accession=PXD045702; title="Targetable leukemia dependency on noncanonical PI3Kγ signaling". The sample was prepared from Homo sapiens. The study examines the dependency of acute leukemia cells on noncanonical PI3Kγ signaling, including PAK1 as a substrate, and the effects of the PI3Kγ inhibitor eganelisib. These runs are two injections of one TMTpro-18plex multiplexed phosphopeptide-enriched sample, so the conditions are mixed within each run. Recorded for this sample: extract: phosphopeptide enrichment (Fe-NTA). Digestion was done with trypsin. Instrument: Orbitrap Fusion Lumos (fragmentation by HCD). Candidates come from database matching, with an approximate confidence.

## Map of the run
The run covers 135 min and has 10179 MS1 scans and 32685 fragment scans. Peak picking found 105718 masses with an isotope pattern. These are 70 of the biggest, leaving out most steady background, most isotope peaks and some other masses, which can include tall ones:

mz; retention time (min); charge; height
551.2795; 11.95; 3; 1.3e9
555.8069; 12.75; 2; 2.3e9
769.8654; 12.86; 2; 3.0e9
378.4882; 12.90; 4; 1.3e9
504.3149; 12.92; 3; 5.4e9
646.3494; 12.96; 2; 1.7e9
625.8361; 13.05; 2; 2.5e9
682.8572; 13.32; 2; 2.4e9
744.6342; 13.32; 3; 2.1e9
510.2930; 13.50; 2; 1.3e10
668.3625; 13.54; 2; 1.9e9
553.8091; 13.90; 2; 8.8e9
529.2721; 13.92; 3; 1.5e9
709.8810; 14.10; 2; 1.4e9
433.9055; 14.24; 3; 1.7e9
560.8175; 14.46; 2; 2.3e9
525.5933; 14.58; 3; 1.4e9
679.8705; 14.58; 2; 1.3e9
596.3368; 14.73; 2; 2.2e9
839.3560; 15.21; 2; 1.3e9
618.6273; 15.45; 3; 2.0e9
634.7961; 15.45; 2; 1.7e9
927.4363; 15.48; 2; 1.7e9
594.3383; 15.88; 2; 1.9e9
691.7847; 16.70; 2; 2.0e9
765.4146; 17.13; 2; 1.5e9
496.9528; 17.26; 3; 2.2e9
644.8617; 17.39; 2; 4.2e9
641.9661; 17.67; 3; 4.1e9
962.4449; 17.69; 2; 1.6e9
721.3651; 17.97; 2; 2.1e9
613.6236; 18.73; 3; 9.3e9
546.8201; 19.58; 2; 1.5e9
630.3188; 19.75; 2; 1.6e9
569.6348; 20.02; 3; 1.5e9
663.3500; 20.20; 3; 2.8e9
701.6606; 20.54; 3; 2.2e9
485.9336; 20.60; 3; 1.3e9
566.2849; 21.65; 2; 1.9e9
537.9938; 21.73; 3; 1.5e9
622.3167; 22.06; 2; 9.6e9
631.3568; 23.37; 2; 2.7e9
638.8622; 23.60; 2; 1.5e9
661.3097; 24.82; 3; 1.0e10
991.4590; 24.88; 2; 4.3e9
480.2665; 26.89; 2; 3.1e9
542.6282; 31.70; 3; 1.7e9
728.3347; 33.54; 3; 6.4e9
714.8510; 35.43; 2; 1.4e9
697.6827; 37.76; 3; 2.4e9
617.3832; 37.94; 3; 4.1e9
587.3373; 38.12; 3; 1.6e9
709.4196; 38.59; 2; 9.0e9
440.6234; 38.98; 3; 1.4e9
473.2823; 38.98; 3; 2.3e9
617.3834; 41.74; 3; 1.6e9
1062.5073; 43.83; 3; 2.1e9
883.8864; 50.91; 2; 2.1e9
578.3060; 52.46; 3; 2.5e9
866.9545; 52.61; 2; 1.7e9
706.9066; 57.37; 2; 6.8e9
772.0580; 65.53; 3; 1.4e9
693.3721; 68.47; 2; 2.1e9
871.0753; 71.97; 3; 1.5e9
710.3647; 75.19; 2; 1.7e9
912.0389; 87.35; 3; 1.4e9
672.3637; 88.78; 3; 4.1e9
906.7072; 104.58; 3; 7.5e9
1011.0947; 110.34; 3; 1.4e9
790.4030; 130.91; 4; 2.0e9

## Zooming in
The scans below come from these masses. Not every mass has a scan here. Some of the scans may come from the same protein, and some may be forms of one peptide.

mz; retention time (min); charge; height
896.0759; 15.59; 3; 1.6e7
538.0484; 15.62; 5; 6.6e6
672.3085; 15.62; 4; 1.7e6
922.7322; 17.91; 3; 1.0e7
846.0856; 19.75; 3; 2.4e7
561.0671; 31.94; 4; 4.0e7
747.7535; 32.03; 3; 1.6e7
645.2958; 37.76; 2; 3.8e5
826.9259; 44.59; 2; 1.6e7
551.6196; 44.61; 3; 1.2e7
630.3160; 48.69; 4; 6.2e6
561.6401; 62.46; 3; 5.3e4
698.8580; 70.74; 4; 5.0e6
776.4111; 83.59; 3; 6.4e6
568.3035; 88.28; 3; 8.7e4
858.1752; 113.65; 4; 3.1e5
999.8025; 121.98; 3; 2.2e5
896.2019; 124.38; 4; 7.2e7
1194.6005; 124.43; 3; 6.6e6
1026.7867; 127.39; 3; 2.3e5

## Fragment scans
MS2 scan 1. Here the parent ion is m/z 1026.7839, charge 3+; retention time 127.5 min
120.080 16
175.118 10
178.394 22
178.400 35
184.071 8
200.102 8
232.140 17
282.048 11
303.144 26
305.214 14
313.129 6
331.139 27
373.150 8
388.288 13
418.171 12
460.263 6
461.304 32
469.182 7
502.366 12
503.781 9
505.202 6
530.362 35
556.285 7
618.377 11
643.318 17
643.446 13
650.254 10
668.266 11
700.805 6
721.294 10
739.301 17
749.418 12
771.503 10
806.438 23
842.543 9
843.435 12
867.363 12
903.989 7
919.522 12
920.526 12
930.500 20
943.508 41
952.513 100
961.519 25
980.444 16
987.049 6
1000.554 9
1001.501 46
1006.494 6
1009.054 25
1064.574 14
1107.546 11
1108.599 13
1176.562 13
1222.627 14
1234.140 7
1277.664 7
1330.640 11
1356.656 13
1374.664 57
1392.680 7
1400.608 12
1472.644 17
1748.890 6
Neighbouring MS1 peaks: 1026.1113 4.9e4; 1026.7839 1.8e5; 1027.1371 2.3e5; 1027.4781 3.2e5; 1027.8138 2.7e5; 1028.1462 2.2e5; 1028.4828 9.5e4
Leading candidate: (+304.21)-AELMGISTDIFPVDNS(+79.97)DTS(+79.97)SSVDGR as its M+1 isotope
Estimated probability: 0.10
Alternative assignments: (+304.21)-AELMGISTDIFPVDNSDTS(+79.97)S(+79.97)SVDGR as its M+1 isotope (0.10); (+304.21)-AELMGISTDIFPVDNSDT(+79.97)S(+79.97)SSVDGR as its M+1 isotope (0.10); (+304.21)-AELMGISTDIFPVDNSDTS(+79.97)SS(+79.97)VDGR as its M+1 isotope (0.10); other (0.60)
Fragment assignments for the first candidate: 120.080: Imm-F, 175.118: y1, 232.140: y2, 305.214: whole tag, 618.377: b3, 749.418: b4, 806.438: b5, 919.522: b6, 920.526: b6 iso1, 1222.627: b9

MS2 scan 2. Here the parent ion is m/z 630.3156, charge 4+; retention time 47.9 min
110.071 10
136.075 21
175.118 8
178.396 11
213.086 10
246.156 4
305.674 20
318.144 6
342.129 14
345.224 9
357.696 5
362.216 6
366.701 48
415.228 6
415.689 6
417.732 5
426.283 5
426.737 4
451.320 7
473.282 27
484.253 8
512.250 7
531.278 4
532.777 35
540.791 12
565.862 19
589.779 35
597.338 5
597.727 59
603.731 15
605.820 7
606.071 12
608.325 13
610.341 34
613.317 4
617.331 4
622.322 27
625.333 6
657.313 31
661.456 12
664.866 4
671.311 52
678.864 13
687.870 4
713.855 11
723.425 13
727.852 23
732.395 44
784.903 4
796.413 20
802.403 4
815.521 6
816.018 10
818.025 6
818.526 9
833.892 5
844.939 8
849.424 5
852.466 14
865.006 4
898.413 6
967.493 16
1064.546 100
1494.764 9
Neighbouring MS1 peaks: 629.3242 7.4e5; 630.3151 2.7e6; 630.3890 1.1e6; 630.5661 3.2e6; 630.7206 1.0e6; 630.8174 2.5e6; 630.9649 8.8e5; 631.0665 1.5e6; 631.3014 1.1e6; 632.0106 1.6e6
Leading candidate: (+304.21)-DRSS(+79.97)PPPGYIPDELHQVAR
Estimated probability: 0.85
Alternative assignments: (+304.21)-DRS(+79.97)SPPPGYIPDELHQVAR (0.15)
Fragment assignments for the first candidate: 110.071: Imm-H, 136.075: Imm-Y, 175.118: y1, 213.086: internal PD, 246.156: y2, 305.674: y5^2, 318.144: internal PGY, 342.129: internal PDE, 345.224: y3, 362.216: y6^2, 366.701: b4-H3PO4^2, 415.228: b5-H3PO4^2, 415.689: b4^2, 417.732: y7-H2O^2, 426.737: y7^2, 473.282: y4, 484.253: y8^2, 512.250: internal PPPGY, 531.278: y14^3, 532.777: y9^2, 540.791: b8-H3PO4^2, 589.779: b8^2, 605.820: precursor-H3PO4^4, 606.071: precursor-H3PO4^4 iso1, 610.341: y5, 622.322: b9-H3PO4^2, 625.333: internal PPPGYI, 671.311: b9^2, 678.864: b10-H3PO4^2, 723.425: y6, 727.852: b10^2, 732.395: b4-H3PO4, 784.903: b12-H3PO4^2, 796.413: y14^2, 833.892: b12^2, 844.939: y15^2, 849.424: b13-H3PO4^2, 852.466: y7, 898.413: b13^2, 967.493: y8, 1064.546: y9, 1494.764: y13

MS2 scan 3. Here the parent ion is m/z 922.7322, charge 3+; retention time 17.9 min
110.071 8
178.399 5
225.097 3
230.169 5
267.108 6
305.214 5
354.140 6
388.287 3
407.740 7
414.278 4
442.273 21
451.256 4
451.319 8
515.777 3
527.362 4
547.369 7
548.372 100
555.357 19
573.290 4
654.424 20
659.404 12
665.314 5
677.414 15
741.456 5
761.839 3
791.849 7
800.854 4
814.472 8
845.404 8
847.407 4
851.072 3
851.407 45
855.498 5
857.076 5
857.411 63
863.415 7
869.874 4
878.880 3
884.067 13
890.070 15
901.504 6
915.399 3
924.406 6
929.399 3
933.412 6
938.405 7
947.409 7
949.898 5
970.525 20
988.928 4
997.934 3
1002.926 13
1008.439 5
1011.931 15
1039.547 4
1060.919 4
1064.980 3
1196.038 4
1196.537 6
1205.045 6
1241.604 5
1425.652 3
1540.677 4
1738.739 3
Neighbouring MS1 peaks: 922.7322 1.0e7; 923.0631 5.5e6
Leading candidate: (+304.21)-HIVSNDS(+79.97)SDS(+79.97)DDESHEPK(+304.21)
Estimated probability: 0.65
Alternative assignments: (+304.21)-HIVSNDSS(+79.97)DS(+79.97)DDESHEPK(+304.21) (0.30)
Fragment assignments for the first candidate: 110.071: Imm-H, 225.097: internal SH, 267.108: internal HE, 305.214: whole tag, 354.140: internal ESH, 407.740: y4^2, 414.278: a1, 442.273: b1, 451.256: y5^2, 451.319: y1, 515.777: y6^2, 527.362: a2, 548.372: y2, 555.357: b2, 573.290: y7^2, 654.424: b3, 659.404: y3-H2O, 665.314: y9-H3PO4^2, 677.414: y3, 741.456: b4, 814.472: y4, 855.498: b5, 890.070: precursor-H3PO4^3, 901.504: y5, 970.525: b6, 1039.547: b7-H3PO4, 1060.919: b16-H3PO4^2, 1241.604: b9-H3PO4

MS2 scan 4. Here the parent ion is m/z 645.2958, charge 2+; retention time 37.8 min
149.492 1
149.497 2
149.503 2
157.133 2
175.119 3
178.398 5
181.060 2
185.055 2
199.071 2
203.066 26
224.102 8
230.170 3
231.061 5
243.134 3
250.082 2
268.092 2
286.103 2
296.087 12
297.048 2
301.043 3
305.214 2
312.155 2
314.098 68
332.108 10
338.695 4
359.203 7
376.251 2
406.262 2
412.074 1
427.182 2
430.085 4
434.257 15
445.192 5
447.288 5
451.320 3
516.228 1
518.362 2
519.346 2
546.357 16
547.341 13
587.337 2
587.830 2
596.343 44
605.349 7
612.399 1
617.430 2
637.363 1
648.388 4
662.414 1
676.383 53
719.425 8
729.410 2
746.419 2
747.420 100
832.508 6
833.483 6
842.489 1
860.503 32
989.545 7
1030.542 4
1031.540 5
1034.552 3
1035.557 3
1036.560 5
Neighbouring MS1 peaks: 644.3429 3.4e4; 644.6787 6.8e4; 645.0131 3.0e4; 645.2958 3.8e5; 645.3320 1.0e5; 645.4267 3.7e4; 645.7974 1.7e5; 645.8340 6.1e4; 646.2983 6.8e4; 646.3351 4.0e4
Leading candidate: (+304.21)-EIEAIES(+79.97)D
Estimated probability: 0.99
Fragment assignments: 203.066: y2-H3PO4, 243.134: internal IE, 297.048: internal ES(+79.97), 301.043: y2, 305.214: whole tag, 332.108: y3-H3PO4, 406.262: a1, 412.074: y3-H2O, 430.085: y3, 434.257: b1, 445.192: y4-H3PO4, 516.228: y5-H3PO4, 519.346: a2, 547.341: b2, 648.388: a3, 676.383: b3, 719.425: a4, 729.410: b4-H2O, 747.420: b4, 832.508: a5, 842.489: b5-H2O, 860.503: b5, 989.545: b6

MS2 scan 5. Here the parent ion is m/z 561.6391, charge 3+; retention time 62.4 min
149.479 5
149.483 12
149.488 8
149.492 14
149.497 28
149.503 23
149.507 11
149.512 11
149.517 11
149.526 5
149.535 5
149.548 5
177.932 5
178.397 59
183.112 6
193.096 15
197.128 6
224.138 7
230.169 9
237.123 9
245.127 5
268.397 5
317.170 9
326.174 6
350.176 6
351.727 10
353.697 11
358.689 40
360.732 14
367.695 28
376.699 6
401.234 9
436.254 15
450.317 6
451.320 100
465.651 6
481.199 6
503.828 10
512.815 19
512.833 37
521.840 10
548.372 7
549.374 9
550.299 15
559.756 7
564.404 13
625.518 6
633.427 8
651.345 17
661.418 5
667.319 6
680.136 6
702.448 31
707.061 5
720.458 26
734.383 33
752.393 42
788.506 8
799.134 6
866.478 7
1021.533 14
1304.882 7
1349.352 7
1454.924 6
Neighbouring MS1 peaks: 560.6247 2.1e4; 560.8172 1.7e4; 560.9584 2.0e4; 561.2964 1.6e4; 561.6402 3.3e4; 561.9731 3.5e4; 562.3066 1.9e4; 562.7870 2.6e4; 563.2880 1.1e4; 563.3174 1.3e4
Leading candidate: (+304.21)-MNTTLSS(+79.97)LK(+304.21)
Estimated probability: 0.80
Alternative assignments: (+304.21)-MNTTLS(+79.97)SLK(+304.21) (0.15)
Fragment assignments for the first candidate: 360.732: y4-H3PO4^2, 436.254: b1, 451.320: y1, 550.299: b2, 564.404: y2, 633.427: y3-H3PO4, 651.345: b3, 720.458: y4-H3PO4, 734.383: b4-H2O, 752.393: b4, 1021.533: b7-H3PO4

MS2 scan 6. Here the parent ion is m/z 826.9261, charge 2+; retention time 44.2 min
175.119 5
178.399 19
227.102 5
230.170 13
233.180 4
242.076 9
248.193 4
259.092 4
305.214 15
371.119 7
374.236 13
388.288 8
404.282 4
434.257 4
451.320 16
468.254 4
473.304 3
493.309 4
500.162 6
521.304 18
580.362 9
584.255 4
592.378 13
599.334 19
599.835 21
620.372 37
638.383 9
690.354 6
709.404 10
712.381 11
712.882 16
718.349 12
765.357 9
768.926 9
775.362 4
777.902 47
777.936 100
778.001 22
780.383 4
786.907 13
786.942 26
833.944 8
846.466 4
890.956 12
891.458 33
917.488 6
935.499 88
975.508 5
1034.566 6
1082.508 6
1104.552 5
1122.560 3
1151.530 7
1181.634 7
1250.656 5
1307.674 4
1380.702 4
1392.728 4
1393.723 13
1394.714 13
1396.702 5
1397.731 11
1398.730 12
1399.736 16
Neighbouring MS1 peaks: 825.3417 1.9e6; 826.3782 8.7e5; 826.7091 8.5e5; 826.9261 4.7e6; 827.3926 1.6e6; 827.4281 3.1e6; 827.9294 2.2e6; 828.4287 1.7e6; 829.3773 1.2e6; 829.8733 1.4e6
Leading candidate: (+304.21)-S(+79.97)FVPEEEK(+304.21)
Estimated probability: 0.99
Fragment assignments: 305.214: whole tag, 451.320: y1, 468.254: y5^2, 521.304: b2-H3PO4, 580.362: y2, 620.372: b3-H3PO4, 690.354: a3, 709.404: y3, 718.349: b3, 777.936: precursor-H3PO4^2, 846.466: b5-H3PO4, 917.488: y5-H2O, 935.499: y5, 975.508: b6-H3PO4, 1034.566: y6, 1104.552: b7-H3PO4, 1181.634: y7

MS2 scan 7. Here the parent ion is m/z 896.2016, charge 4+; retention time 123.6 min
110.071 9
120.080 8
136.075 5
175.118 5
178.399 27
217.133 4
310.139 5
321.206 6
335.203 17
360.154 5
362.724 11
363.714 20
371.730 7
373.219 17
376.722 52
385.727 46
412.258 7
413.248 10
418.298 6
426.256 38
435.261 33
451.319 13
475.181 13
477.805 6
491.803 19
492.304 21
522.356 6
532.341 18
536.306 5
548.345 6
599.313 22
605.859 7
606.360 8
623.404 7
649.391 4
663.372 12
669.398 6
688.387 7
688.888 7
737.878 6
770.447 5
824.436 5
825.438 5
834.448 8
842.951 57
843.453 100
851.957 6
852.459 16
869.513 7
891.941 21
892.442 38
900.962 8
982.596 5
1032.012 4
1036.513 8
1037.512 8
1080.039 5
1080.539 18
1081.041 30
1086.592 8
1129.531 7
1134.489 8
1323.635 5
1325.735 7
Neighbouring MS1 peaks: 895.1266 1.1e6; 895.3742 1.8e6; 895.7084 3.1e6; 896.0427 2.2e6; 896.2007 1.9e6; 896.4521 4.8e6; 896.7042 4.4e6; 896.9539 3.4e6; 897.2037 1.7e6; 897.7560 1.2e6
Leading candidate: (+304.21)-INHTVILDDPFDDPPDLLIPDRS(+79.97)PEPTR
Estimated probability: 0.99
Fragment assignments: 110.071: Imm-H, 120.080: Imm-F, 175.118: y1, 310.139: internal DPP, 335.203: b3^2, 360.154: internal DPF, 373.219: y3, 376.722: b4-H2O^2, 385.727: b4^2, 418.298: b1, 426.256: b5-H2O^2, 435.261: b5^2, 475.181: internal DDPF, 491.803: b6^2, 492.304: b6^2 iso1, 532.341: b2, 536.306: internal PPDLL, 548.345: b7^2, 599.313: y5, 605.859: b8^2, 606.360: b8^2 iso1, 649.391: internal PPDLLI, 663.372: b9^2, 669.398: b3, 688.387: y12-H3PO4^2, 688.888: y12-H3PO4^2 iso1, 770.447: b4, 824.436: y7-H3PO4, 825.438: y7-H3PO4 iso1, 842.951: b12^2, 843.453: b12^2 iso1, 869.513: b5, 891.941: y15^2, 892.442: y15^2 iso1, 982.596: b6, 1036.513: y9-H3PO4, 1037.512: y9-H3PO4 iso1, 1080.039: y19-H3PO4^2, 1134.489: y9, 1325.735: b9

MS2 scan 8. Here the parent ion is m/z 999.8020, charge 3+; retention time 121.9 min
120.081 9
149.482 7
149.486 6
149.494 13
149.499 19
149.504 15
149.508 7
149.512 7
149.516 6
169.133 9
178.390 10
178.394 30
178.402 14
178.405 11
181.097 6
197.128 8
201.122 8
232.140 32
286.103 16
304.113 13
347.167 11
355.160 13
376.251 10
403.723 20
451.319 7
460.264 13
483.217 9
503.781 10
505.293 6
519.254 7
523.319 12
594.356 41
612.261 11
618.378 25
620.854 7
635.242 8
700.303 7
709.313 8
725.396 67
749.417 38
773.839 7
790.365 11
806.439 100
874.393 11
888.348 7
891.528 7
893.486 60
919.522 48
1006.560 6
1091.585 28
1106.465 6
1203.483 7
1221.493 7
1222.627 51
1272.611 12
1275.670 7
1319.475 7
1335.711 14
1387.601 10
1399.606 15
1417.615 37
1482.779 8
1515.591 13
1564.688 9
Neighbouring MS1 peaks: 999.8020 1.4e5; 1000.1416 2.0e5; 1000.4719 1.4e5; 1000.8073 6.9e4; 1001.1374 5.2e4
Leading candidate: (+304.21)-AELMGISTDIFPVDNSDTS(+79.97)SSVDGR
Estimated probability: 0.25
Alternative assignments: (+304.21)-AELMGISTDIFPVDNSDTSS(+79.97)SVDGR (0.25); (+304.21)-AELMGISTDIFPVDNSDT(+79.97)SSSVDGR (0.20); (+304.21)-AELMGISTDIFPVDNSDTSSS(+79.97)VDGR (0.20)
Fragment assignments for the first candidate: 120.081: Imm-F, 169.133: internal PV-CO, 197.128: internal PV, 201.122: internal IS, 232.140: y2, 286.103: internal STD-H2O, 304.113: internal STD, 347.167: y3, 376.251: b1, 505.293: b2, 618.378: b3, 709.313: y14-H3PO4^2, 749.417: b4, 790.365: y8-H3PO4, 806.439: b5, 888.348: y8, 891.528: a6, 919.522: b6, 1006.560: b7, 1106.465: y11-H3PO4, 1221.493: y12-H3PO4, 1222.627: b9, 1319.475: y12, 1335.711: b10, 1417.615: y14-H3PO4, 1482.779: b11, 1515.591: y14, 1564.688: y15-H3PO4

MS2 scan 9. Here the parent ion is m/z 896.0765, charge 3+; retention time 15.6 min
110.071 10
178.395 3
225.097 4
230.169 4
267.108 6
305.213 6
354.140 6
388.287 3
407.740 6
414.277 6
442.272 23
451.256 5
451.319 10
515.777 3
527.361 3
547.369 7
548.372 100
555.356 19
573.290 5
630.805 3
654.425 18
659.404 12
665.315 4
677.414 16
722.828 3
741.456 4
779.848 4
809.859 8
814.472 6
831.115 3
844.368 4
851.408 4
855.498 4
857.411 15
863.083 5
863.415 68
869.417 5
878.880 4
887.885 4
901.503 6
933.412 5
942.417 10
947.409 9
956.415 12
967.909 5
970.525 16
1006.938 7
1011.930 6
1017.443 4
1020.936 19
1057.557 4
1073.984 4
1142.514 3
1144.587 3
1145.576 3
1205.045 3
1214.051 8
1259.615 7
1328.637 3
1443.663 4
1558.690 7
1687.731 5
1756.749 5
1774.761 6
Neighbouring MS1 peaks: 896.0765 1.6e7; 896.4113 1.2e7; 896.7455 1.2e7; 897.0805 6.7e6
Leading candidate: (+304.21)-HIVSNDSSDS(+79.97)DDESHEPK(+304.21)
Estimated probability: 0.99
Fragment assignments: 110.071: Imm-H, 225.097: internal SH, 267.108: internal HE, 305.213: whole tag, 354.140: internal ESH, 407.740: y4^2, 414.277: a1, 442.272: b1, 451.256: y5^2, 451.319: y1, 515.777: y6^2, 527.361: a2, 548.372: y2, 555.356: b2, 573.290: y7^2, 630.805: y8^2, 654.425: b3, 659.404: y3-H2O, 665.315: y9-H3PO4^2, 677.414: y3, 722.828: y10-H3PO4^2, 741.456: b4, 779.848: b12-H3PO4^2, 809.859: y12-H3PO4^2, 814.472: y4, 844.368: b13-H3PO4^2, 855.498: b5, 863.415: precursor-H3PO4^3, 887.885: b14-H3PO4^2, 901.503: y5, 956.415: b15-H3PO4^2, 967.909: y15-H3PO4^2, 970.525: b6, 1017.443: y16-H3PO4^2, 1020.936: b16-H3PO4^2, 1057.557: b7, 1073.984: y17-H3PO4^2, 1144.587: b8, 1145.576: y7, 1259.615: b9, 1328.637: b10-H3PO4, 1443.663: b11-H3PO4, 1558.690: b12-H3PO4, 1687.731: b13-H3PO4, 1774.761: b14-H3PO4

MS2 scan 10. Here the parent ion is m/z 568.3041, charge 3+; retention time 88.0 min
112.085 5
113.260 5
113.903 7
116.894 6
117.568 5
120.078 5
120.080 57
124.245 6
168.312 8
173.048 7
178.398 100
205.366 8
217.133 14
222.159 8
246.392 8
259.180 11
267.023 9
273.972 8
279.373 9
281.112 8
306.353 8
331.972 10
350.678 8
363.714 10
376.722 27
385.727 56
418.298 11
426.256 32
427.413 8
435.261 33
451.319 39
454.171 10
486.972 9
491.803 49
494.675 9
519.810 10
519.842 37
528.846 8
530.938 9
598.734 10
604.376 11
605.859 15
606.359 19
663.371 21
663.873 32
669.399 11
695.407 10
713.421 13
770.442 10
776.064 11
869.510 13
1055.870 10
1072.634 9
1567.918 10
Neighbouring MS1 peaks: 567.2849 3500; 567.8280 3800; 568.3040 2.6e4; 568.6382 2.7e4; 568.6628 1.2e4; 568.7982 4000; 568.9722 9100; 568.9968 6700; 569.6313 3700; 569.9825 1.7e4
Compared with scan 7, this peptide measures about 1878.89 Da lighter. The peaks in common include that scan's b3, b4, b4^2, b5, b5^2, b6^2, b8^2 and b9^2.
Leading candidate: (+304.21)-INHTVILDDPFD
Estimated probability: 0.99
Fragment assignments: 120.080: Imm-F, 281.112: y2, 376.722: b4-H2O^2, 385.727: b4^2, 418.298: b1, 426.256: b5-H2O^2, 435.261: b5^2, 491.803: b6^2, 605.859: b8^2, 606.359: b8^2 iso1, 663.371: b9^2, 663.873: b9^2 iso1, 669.399: b3, 770.442: b4, 869.510: b5

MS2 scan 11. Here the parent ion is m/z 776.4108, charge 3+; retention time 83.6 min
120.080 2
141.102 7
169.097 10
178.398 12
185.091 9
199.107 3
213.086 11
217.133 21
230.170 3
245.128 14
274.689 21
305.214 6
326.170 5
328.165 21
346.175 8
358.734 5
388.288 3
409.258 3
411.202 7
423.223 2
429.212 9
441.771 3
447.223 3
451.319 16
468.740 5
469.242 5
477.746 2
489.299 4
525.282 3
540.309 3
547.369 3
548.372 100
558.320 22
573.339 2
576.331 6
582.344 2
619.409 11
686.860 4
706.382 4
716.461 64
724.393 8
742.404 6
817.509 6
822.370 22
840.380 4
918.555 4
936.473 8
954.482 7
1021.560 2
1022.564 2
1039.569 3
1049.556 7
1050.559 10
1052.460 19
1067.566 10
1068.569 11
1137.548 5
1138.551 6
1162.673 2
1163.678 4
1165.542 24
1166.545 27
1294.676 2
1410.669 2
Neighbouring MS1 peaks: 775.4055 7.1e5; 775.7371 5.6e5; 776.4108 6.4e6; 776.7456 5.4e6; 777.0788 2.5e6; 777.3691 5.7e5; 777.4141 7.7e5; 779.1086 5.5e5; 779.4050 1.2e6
Leading candidate: (+304.21)-PSSPS(+79.97)PDLPFTTPAPK(+304.21)
Estimated probability: 0.50
Alternative assignments: (+304.21)-PSS(+79.97)PSPDLPFTTPAPK(+304.21) (0.45)
Fragment assignments for the first candidate: 120.080: Imm-F, 141.102: internal PA-CO, 169.097: internal PA, 185.091: internal SP, 199.107: internal TP, 213.086: internal PD, 217.133: internal PF-CO, 245.128: internal PF, 274.689: y2^2, 305.214: whole tag, 326.170: internal PDL, 328.165: internal PFT-H2O, 346.175: internal PFT, 358.734: y4^2, 409.258: y5^2, 423.223: internal PDLP, 447.223: internal PFTT, 451.319: y1, 489.299: b2, 548.372: y2, 558.320: b3-H2O, 576.331: b3, 619.409: y3, 716.461: y4, 742.404: b5-H3PO4, 817.509: y5, 822.370: b5-H2O, 840.380: b5, 918.555: y6, 954.482: b7-H3PO4, 1052.460: b7, 1067.566: b8-H3PO4, 1068.569: b8-H3PO4 iso1, 1137.548: a8, 1138.551: a8 iso1, 1162.673: y8, 1165.542: b8, 1166.545: b8 iso1

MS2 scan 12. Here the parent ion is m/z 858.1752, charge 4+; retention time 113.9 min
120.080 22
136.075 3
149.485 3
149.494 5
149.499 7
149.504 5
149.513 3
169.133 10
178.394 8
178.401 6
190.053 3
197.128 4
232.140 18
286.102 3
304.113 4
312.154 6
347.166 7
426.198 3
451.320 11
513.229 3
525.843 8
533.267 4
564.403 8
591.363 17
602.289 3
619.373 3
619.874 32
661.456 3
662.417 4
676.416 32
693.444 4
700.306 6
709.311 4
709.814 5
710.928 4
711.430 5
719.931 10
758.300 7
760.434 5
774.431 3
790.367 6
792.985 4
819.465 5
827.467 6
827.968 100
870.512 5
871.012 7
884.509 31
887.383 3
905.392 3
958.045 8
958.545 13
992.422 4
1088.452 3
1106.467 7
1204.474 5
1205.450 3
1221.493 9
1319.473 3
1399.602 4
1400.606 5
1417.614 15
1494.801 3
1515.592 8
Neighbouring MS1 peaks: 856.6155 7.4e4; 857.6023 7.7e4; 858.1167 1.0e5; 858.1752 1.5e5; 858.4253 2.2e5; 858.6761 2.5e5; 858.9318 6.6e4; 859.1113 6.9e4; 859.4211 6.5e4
Leading candidate: (+304.21)-K(+304.21)AELMGISTDIFPVDNSDTSS(+79.97)SVDGR
Estimated probability: 0.70
Alternative assignments: (+304.21)-K(+304.21)AELMGISTDIFPVDNSDTS(+79.97)SSVDGR (0.15); (+304.21)-K(+304.21)AELMGISTDIFPVDNSDT(+79.97)SSSVDGR (0.10)
Fragment assignments for the first candidate: 120.080: Imm-F, 169.133: internal PV-CO, 197.128: internal PV, 232.140: y2, 286.102: internal STD-H2O, 304.113: internal STD, 312.154: internal PVD, 347.166: y3, 426.198: internal PVDN, 513.229: internal PVDNS, 525.843: b4^2, 533.267: y5, 591.363: b5^2, 602.289: y6-H3PO4, 619.874: b6^2, 676.416: b7^2, 709.311: y14-H3PO4^2, 709.814: y14-H3PO4^2 iso1, 710.928: b8-H2O^2, 711.430: b8-H2O^2 iso1, 719.931: b8^2, 758.300: y14^2, 790.367: y8-H3PO4, 827.968: b10^2, 884.509: b11^2, 905.392: y9-H3PO4, 958.045: b12^2, 958.545: b12^2 iso1, 992.422: y10-H3PO4, 1106.467: y11-H3PO4, 1221.493: y12-H3PO4, 1319.473: y12, 1417.614: y14-H3PO4, 1515.592: y14

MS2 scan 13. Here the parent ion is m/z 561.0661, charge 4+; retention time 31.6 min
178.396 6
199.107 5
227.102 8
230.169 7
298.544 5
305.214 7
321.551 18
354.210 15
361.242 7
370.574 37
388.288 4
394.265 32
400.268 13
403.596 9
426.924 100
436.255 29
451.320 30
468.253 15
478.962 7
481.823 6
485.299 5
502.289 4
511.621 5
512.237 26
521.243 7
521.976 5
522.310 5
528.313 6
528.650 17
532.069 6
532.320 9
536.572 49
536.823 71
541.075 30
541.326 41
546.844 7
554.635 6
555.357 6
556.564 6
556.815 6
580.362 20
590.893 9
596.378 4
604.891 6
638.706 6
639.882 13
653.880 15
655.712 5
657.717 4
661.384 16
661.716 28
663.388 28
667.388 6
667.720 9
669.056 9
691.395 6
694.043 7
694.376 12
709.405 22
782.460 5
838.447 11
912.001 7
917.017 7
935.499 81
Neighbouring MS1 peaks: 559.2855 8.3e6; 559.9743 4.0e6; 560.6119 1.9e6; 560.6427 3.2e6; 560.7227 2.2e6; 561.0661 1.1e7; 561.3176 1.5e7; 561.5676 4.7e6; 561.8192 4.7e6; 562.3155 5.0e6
Relative to scan 6, this peptide measures about 588.40 Da heavier. The peaks in common include that scan's y1, y2, y3, y5 and y5^2.
Leading candidate: (+304.21)-K(+304.21)RS(+79.97)FVPEEEK(+304.21)
Estimated probability: 0.99
Fragment assignments: 298.544: b2^3, 305.214: whole tag, 354.210: b3^3, 436.255: b5^3, 451.320: y1, 468.253: y5^2, 481.823: b3-H3PO4^2, 511.621: b7^3, 536.572: precursor-H3PO4^4, 536.823: precursor-H3PO4^4 iso1, 554.635: b8^3, 555.357: b4-H3PO4^2, 556.564: precursor-H2O^4, 556.815: precursor-NH3^4, 580.362: y2, 604.891: b5-H3PO4^2, 653.880: b5^2, 691.395: y3-H2O, 709.405: y3, 782.460: b8-H3PO4^2, 838.447: y4, 935.499: y5

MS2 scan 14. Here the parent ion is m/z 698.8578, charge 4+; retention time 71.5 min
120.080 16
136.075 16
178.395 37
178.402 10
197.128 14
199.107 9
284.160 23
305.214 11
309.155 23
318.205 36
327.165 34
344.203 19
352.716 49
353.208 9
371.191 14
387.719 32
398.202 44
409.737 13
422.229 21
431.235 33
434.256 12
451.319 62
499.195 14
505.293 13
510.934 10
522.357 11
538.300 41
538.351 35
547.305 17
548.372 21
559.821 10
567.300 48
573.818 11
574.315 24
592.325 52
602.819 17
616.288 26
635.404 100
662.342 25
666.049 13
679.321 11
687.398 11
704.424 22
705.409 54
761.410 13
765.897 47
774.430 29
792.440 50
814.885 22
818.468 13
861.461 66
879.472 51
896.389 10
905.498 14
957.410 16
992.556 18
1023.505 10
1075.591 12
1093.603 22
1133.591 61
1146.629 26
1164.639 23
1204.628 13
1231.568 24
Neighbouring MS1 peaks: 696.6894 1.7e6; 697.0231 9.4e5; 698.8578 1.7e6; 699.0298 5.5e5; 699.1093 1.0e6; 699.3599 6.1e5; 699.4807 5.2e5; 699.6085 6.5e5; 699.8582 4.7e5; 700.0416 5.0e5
Leading candidate: (+304.21)-EASLSSLTAPTQAPMSNS(+79.97)PSK(+304.21)
Estimated probability: 0.99
Fragment assignments: 199.107: internal PT, 305.214: whole tag, 309.155: internal PTQ-H2O, 318.205: y3^2, 327.165: internal PTQ, 352.716: y4-H3PO4^2, 371.191: internal TAPT, 398.202: internal APTQ, 409.737: y5-H3PO4^2, 434.256: b1, 451.319: y1, 505.293: b2, 538.351: y2, 567.300: y8-H3PO4^2, 574.315: b3-H2O, 592.325: b3, 602.819: y9-H3PO4^2, 616.288: y8^2, 635.404: y3, 687.398: b4-H2O, 704.424: y4-H3PO4, 705.409: b4, 765.897: y12-H3PO4^2, 774.430: b5-H2O, 792.440: b5, 814.885: y12^2, 818.468: y5-H3PO4, 861.461: b6-H2O, 879.472: b6, 905.498: y6-H3PO4, 992.556: b7, 1075.591: b8-H2O, 1093.603: b8, 1133.591: y8-H3PO4, 1146.629: b9-H2O, 1164.639: b9, 1204.628: y9-H3PO4, 1231.568: y8

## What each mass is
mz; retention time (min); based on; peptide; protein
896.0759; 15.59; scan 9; (+304.21)-HIVSNDSSDS(+79.97)DDESHEPK(+304.21); PLA2G4A
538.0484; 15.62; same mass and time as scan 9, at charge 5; (+304.21)-HIVSNDSSDS(+79.97)DDESHEPK(+304.21); PLA2G4A
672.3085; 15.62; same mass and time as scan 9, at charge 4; (+304.21)-HIVSNDSSDS(+79.97)DDESHEPK(+304.21); PLA2G4A
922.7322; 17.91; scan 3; (+304.21)-HIVSNDS(+79.97)SDS(+79.97)DDESHEPK(+304.21) (site uncertain); PLA2G4A
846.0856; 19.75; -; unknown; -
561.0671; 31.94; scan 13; (+304.21)-K(+304.21)RS(+79.97)FVPEEEK(+304.21); PHF14
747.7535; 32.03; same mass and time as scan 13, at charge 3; (+304.21)-K(+304.21)RS(+79.97)FVPEEEK(+304.21); PHF14
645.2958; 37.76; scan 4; (+304.21)-EIEAIES(+79.97)D; RSRC1
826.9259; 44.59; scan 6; (+304.21)-S(+79.97)FVPEEEK(+304.21); PHF14
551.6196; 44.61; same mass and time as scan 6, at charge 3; (+304.21)-S(+79.97)FVPEEEK(+304.21); PHF14
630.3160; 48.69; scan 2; (+304.21)-DRSS(+79.97)PPPGYIPDELHQVAR (site uncertain); MAP3K2
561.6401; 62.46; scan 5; (+304.21)-MNTTLSS(+79.97)LK(+304.21) (site uncertain); PLA2G4A
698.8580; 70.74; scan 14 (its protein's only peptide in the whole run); (+304.21)-EASLSSLTAPTQAPMSNS(+79.97)PSK(+304.21); POLH (rests on one peptide)
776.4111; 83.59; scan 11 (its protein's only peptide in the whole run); (+304.21)-PSSPS(+79.97)PDLPFTTPAPK(+304.21) (site uncertain); MMACHC (rests on one peptide)
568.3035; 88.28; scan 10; (+304.21)-INHTVILDDPFD; PPIL4
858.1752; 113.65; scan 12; (+304.21)-K(+304.21)AELMGISTDIFPVDNSDTSS(+79.97)SVDGR (site uncertain); PHF14
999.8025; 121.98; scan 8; (+304.21)-AELMGISTDIFPVDNSDTS(+79.97)SSVDGR (site uncertain); PHF14
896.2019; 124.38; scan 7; (+304.21)-INHTVILDDPFDDPPDLLIPDRS(+79.97)PEPTR; PPIL4
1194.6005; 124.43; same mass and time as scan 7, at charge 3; (+304.21)-INHTVILDDPFDDPPDLLIPDRS(+79.97)PEPTR; PPIL4
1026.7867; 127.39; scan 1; (+304.21)-AELMGISTDIFPVDNS(+79.97)DTS(+79.97)SSVDGR as its M+1 isotope (only a guess); PHF14, if the peptide is right

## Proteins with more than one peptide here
- Scans 3, 5 and 9: 2 peptides of Cytosolic phospholipase A2 (PLA2G4A, P47712). These scans cover residues 308-316 and 428-445 of its 749 residues.
- Scans 6, 8, 12 and 13: 4 peptides of PHD finger protein 14 (PHF14, O94880). These scans cover residues 582-607 and 833-842 of its 948 residues. Scan 1 may belong here too.
- Scans 7 and 10: 2 peptides of Peptidyl-prolyl cis-trans isomerase-like 4 (PPIL4, Q8WUA2). These scans cover residues 156-183 of its 492 residues.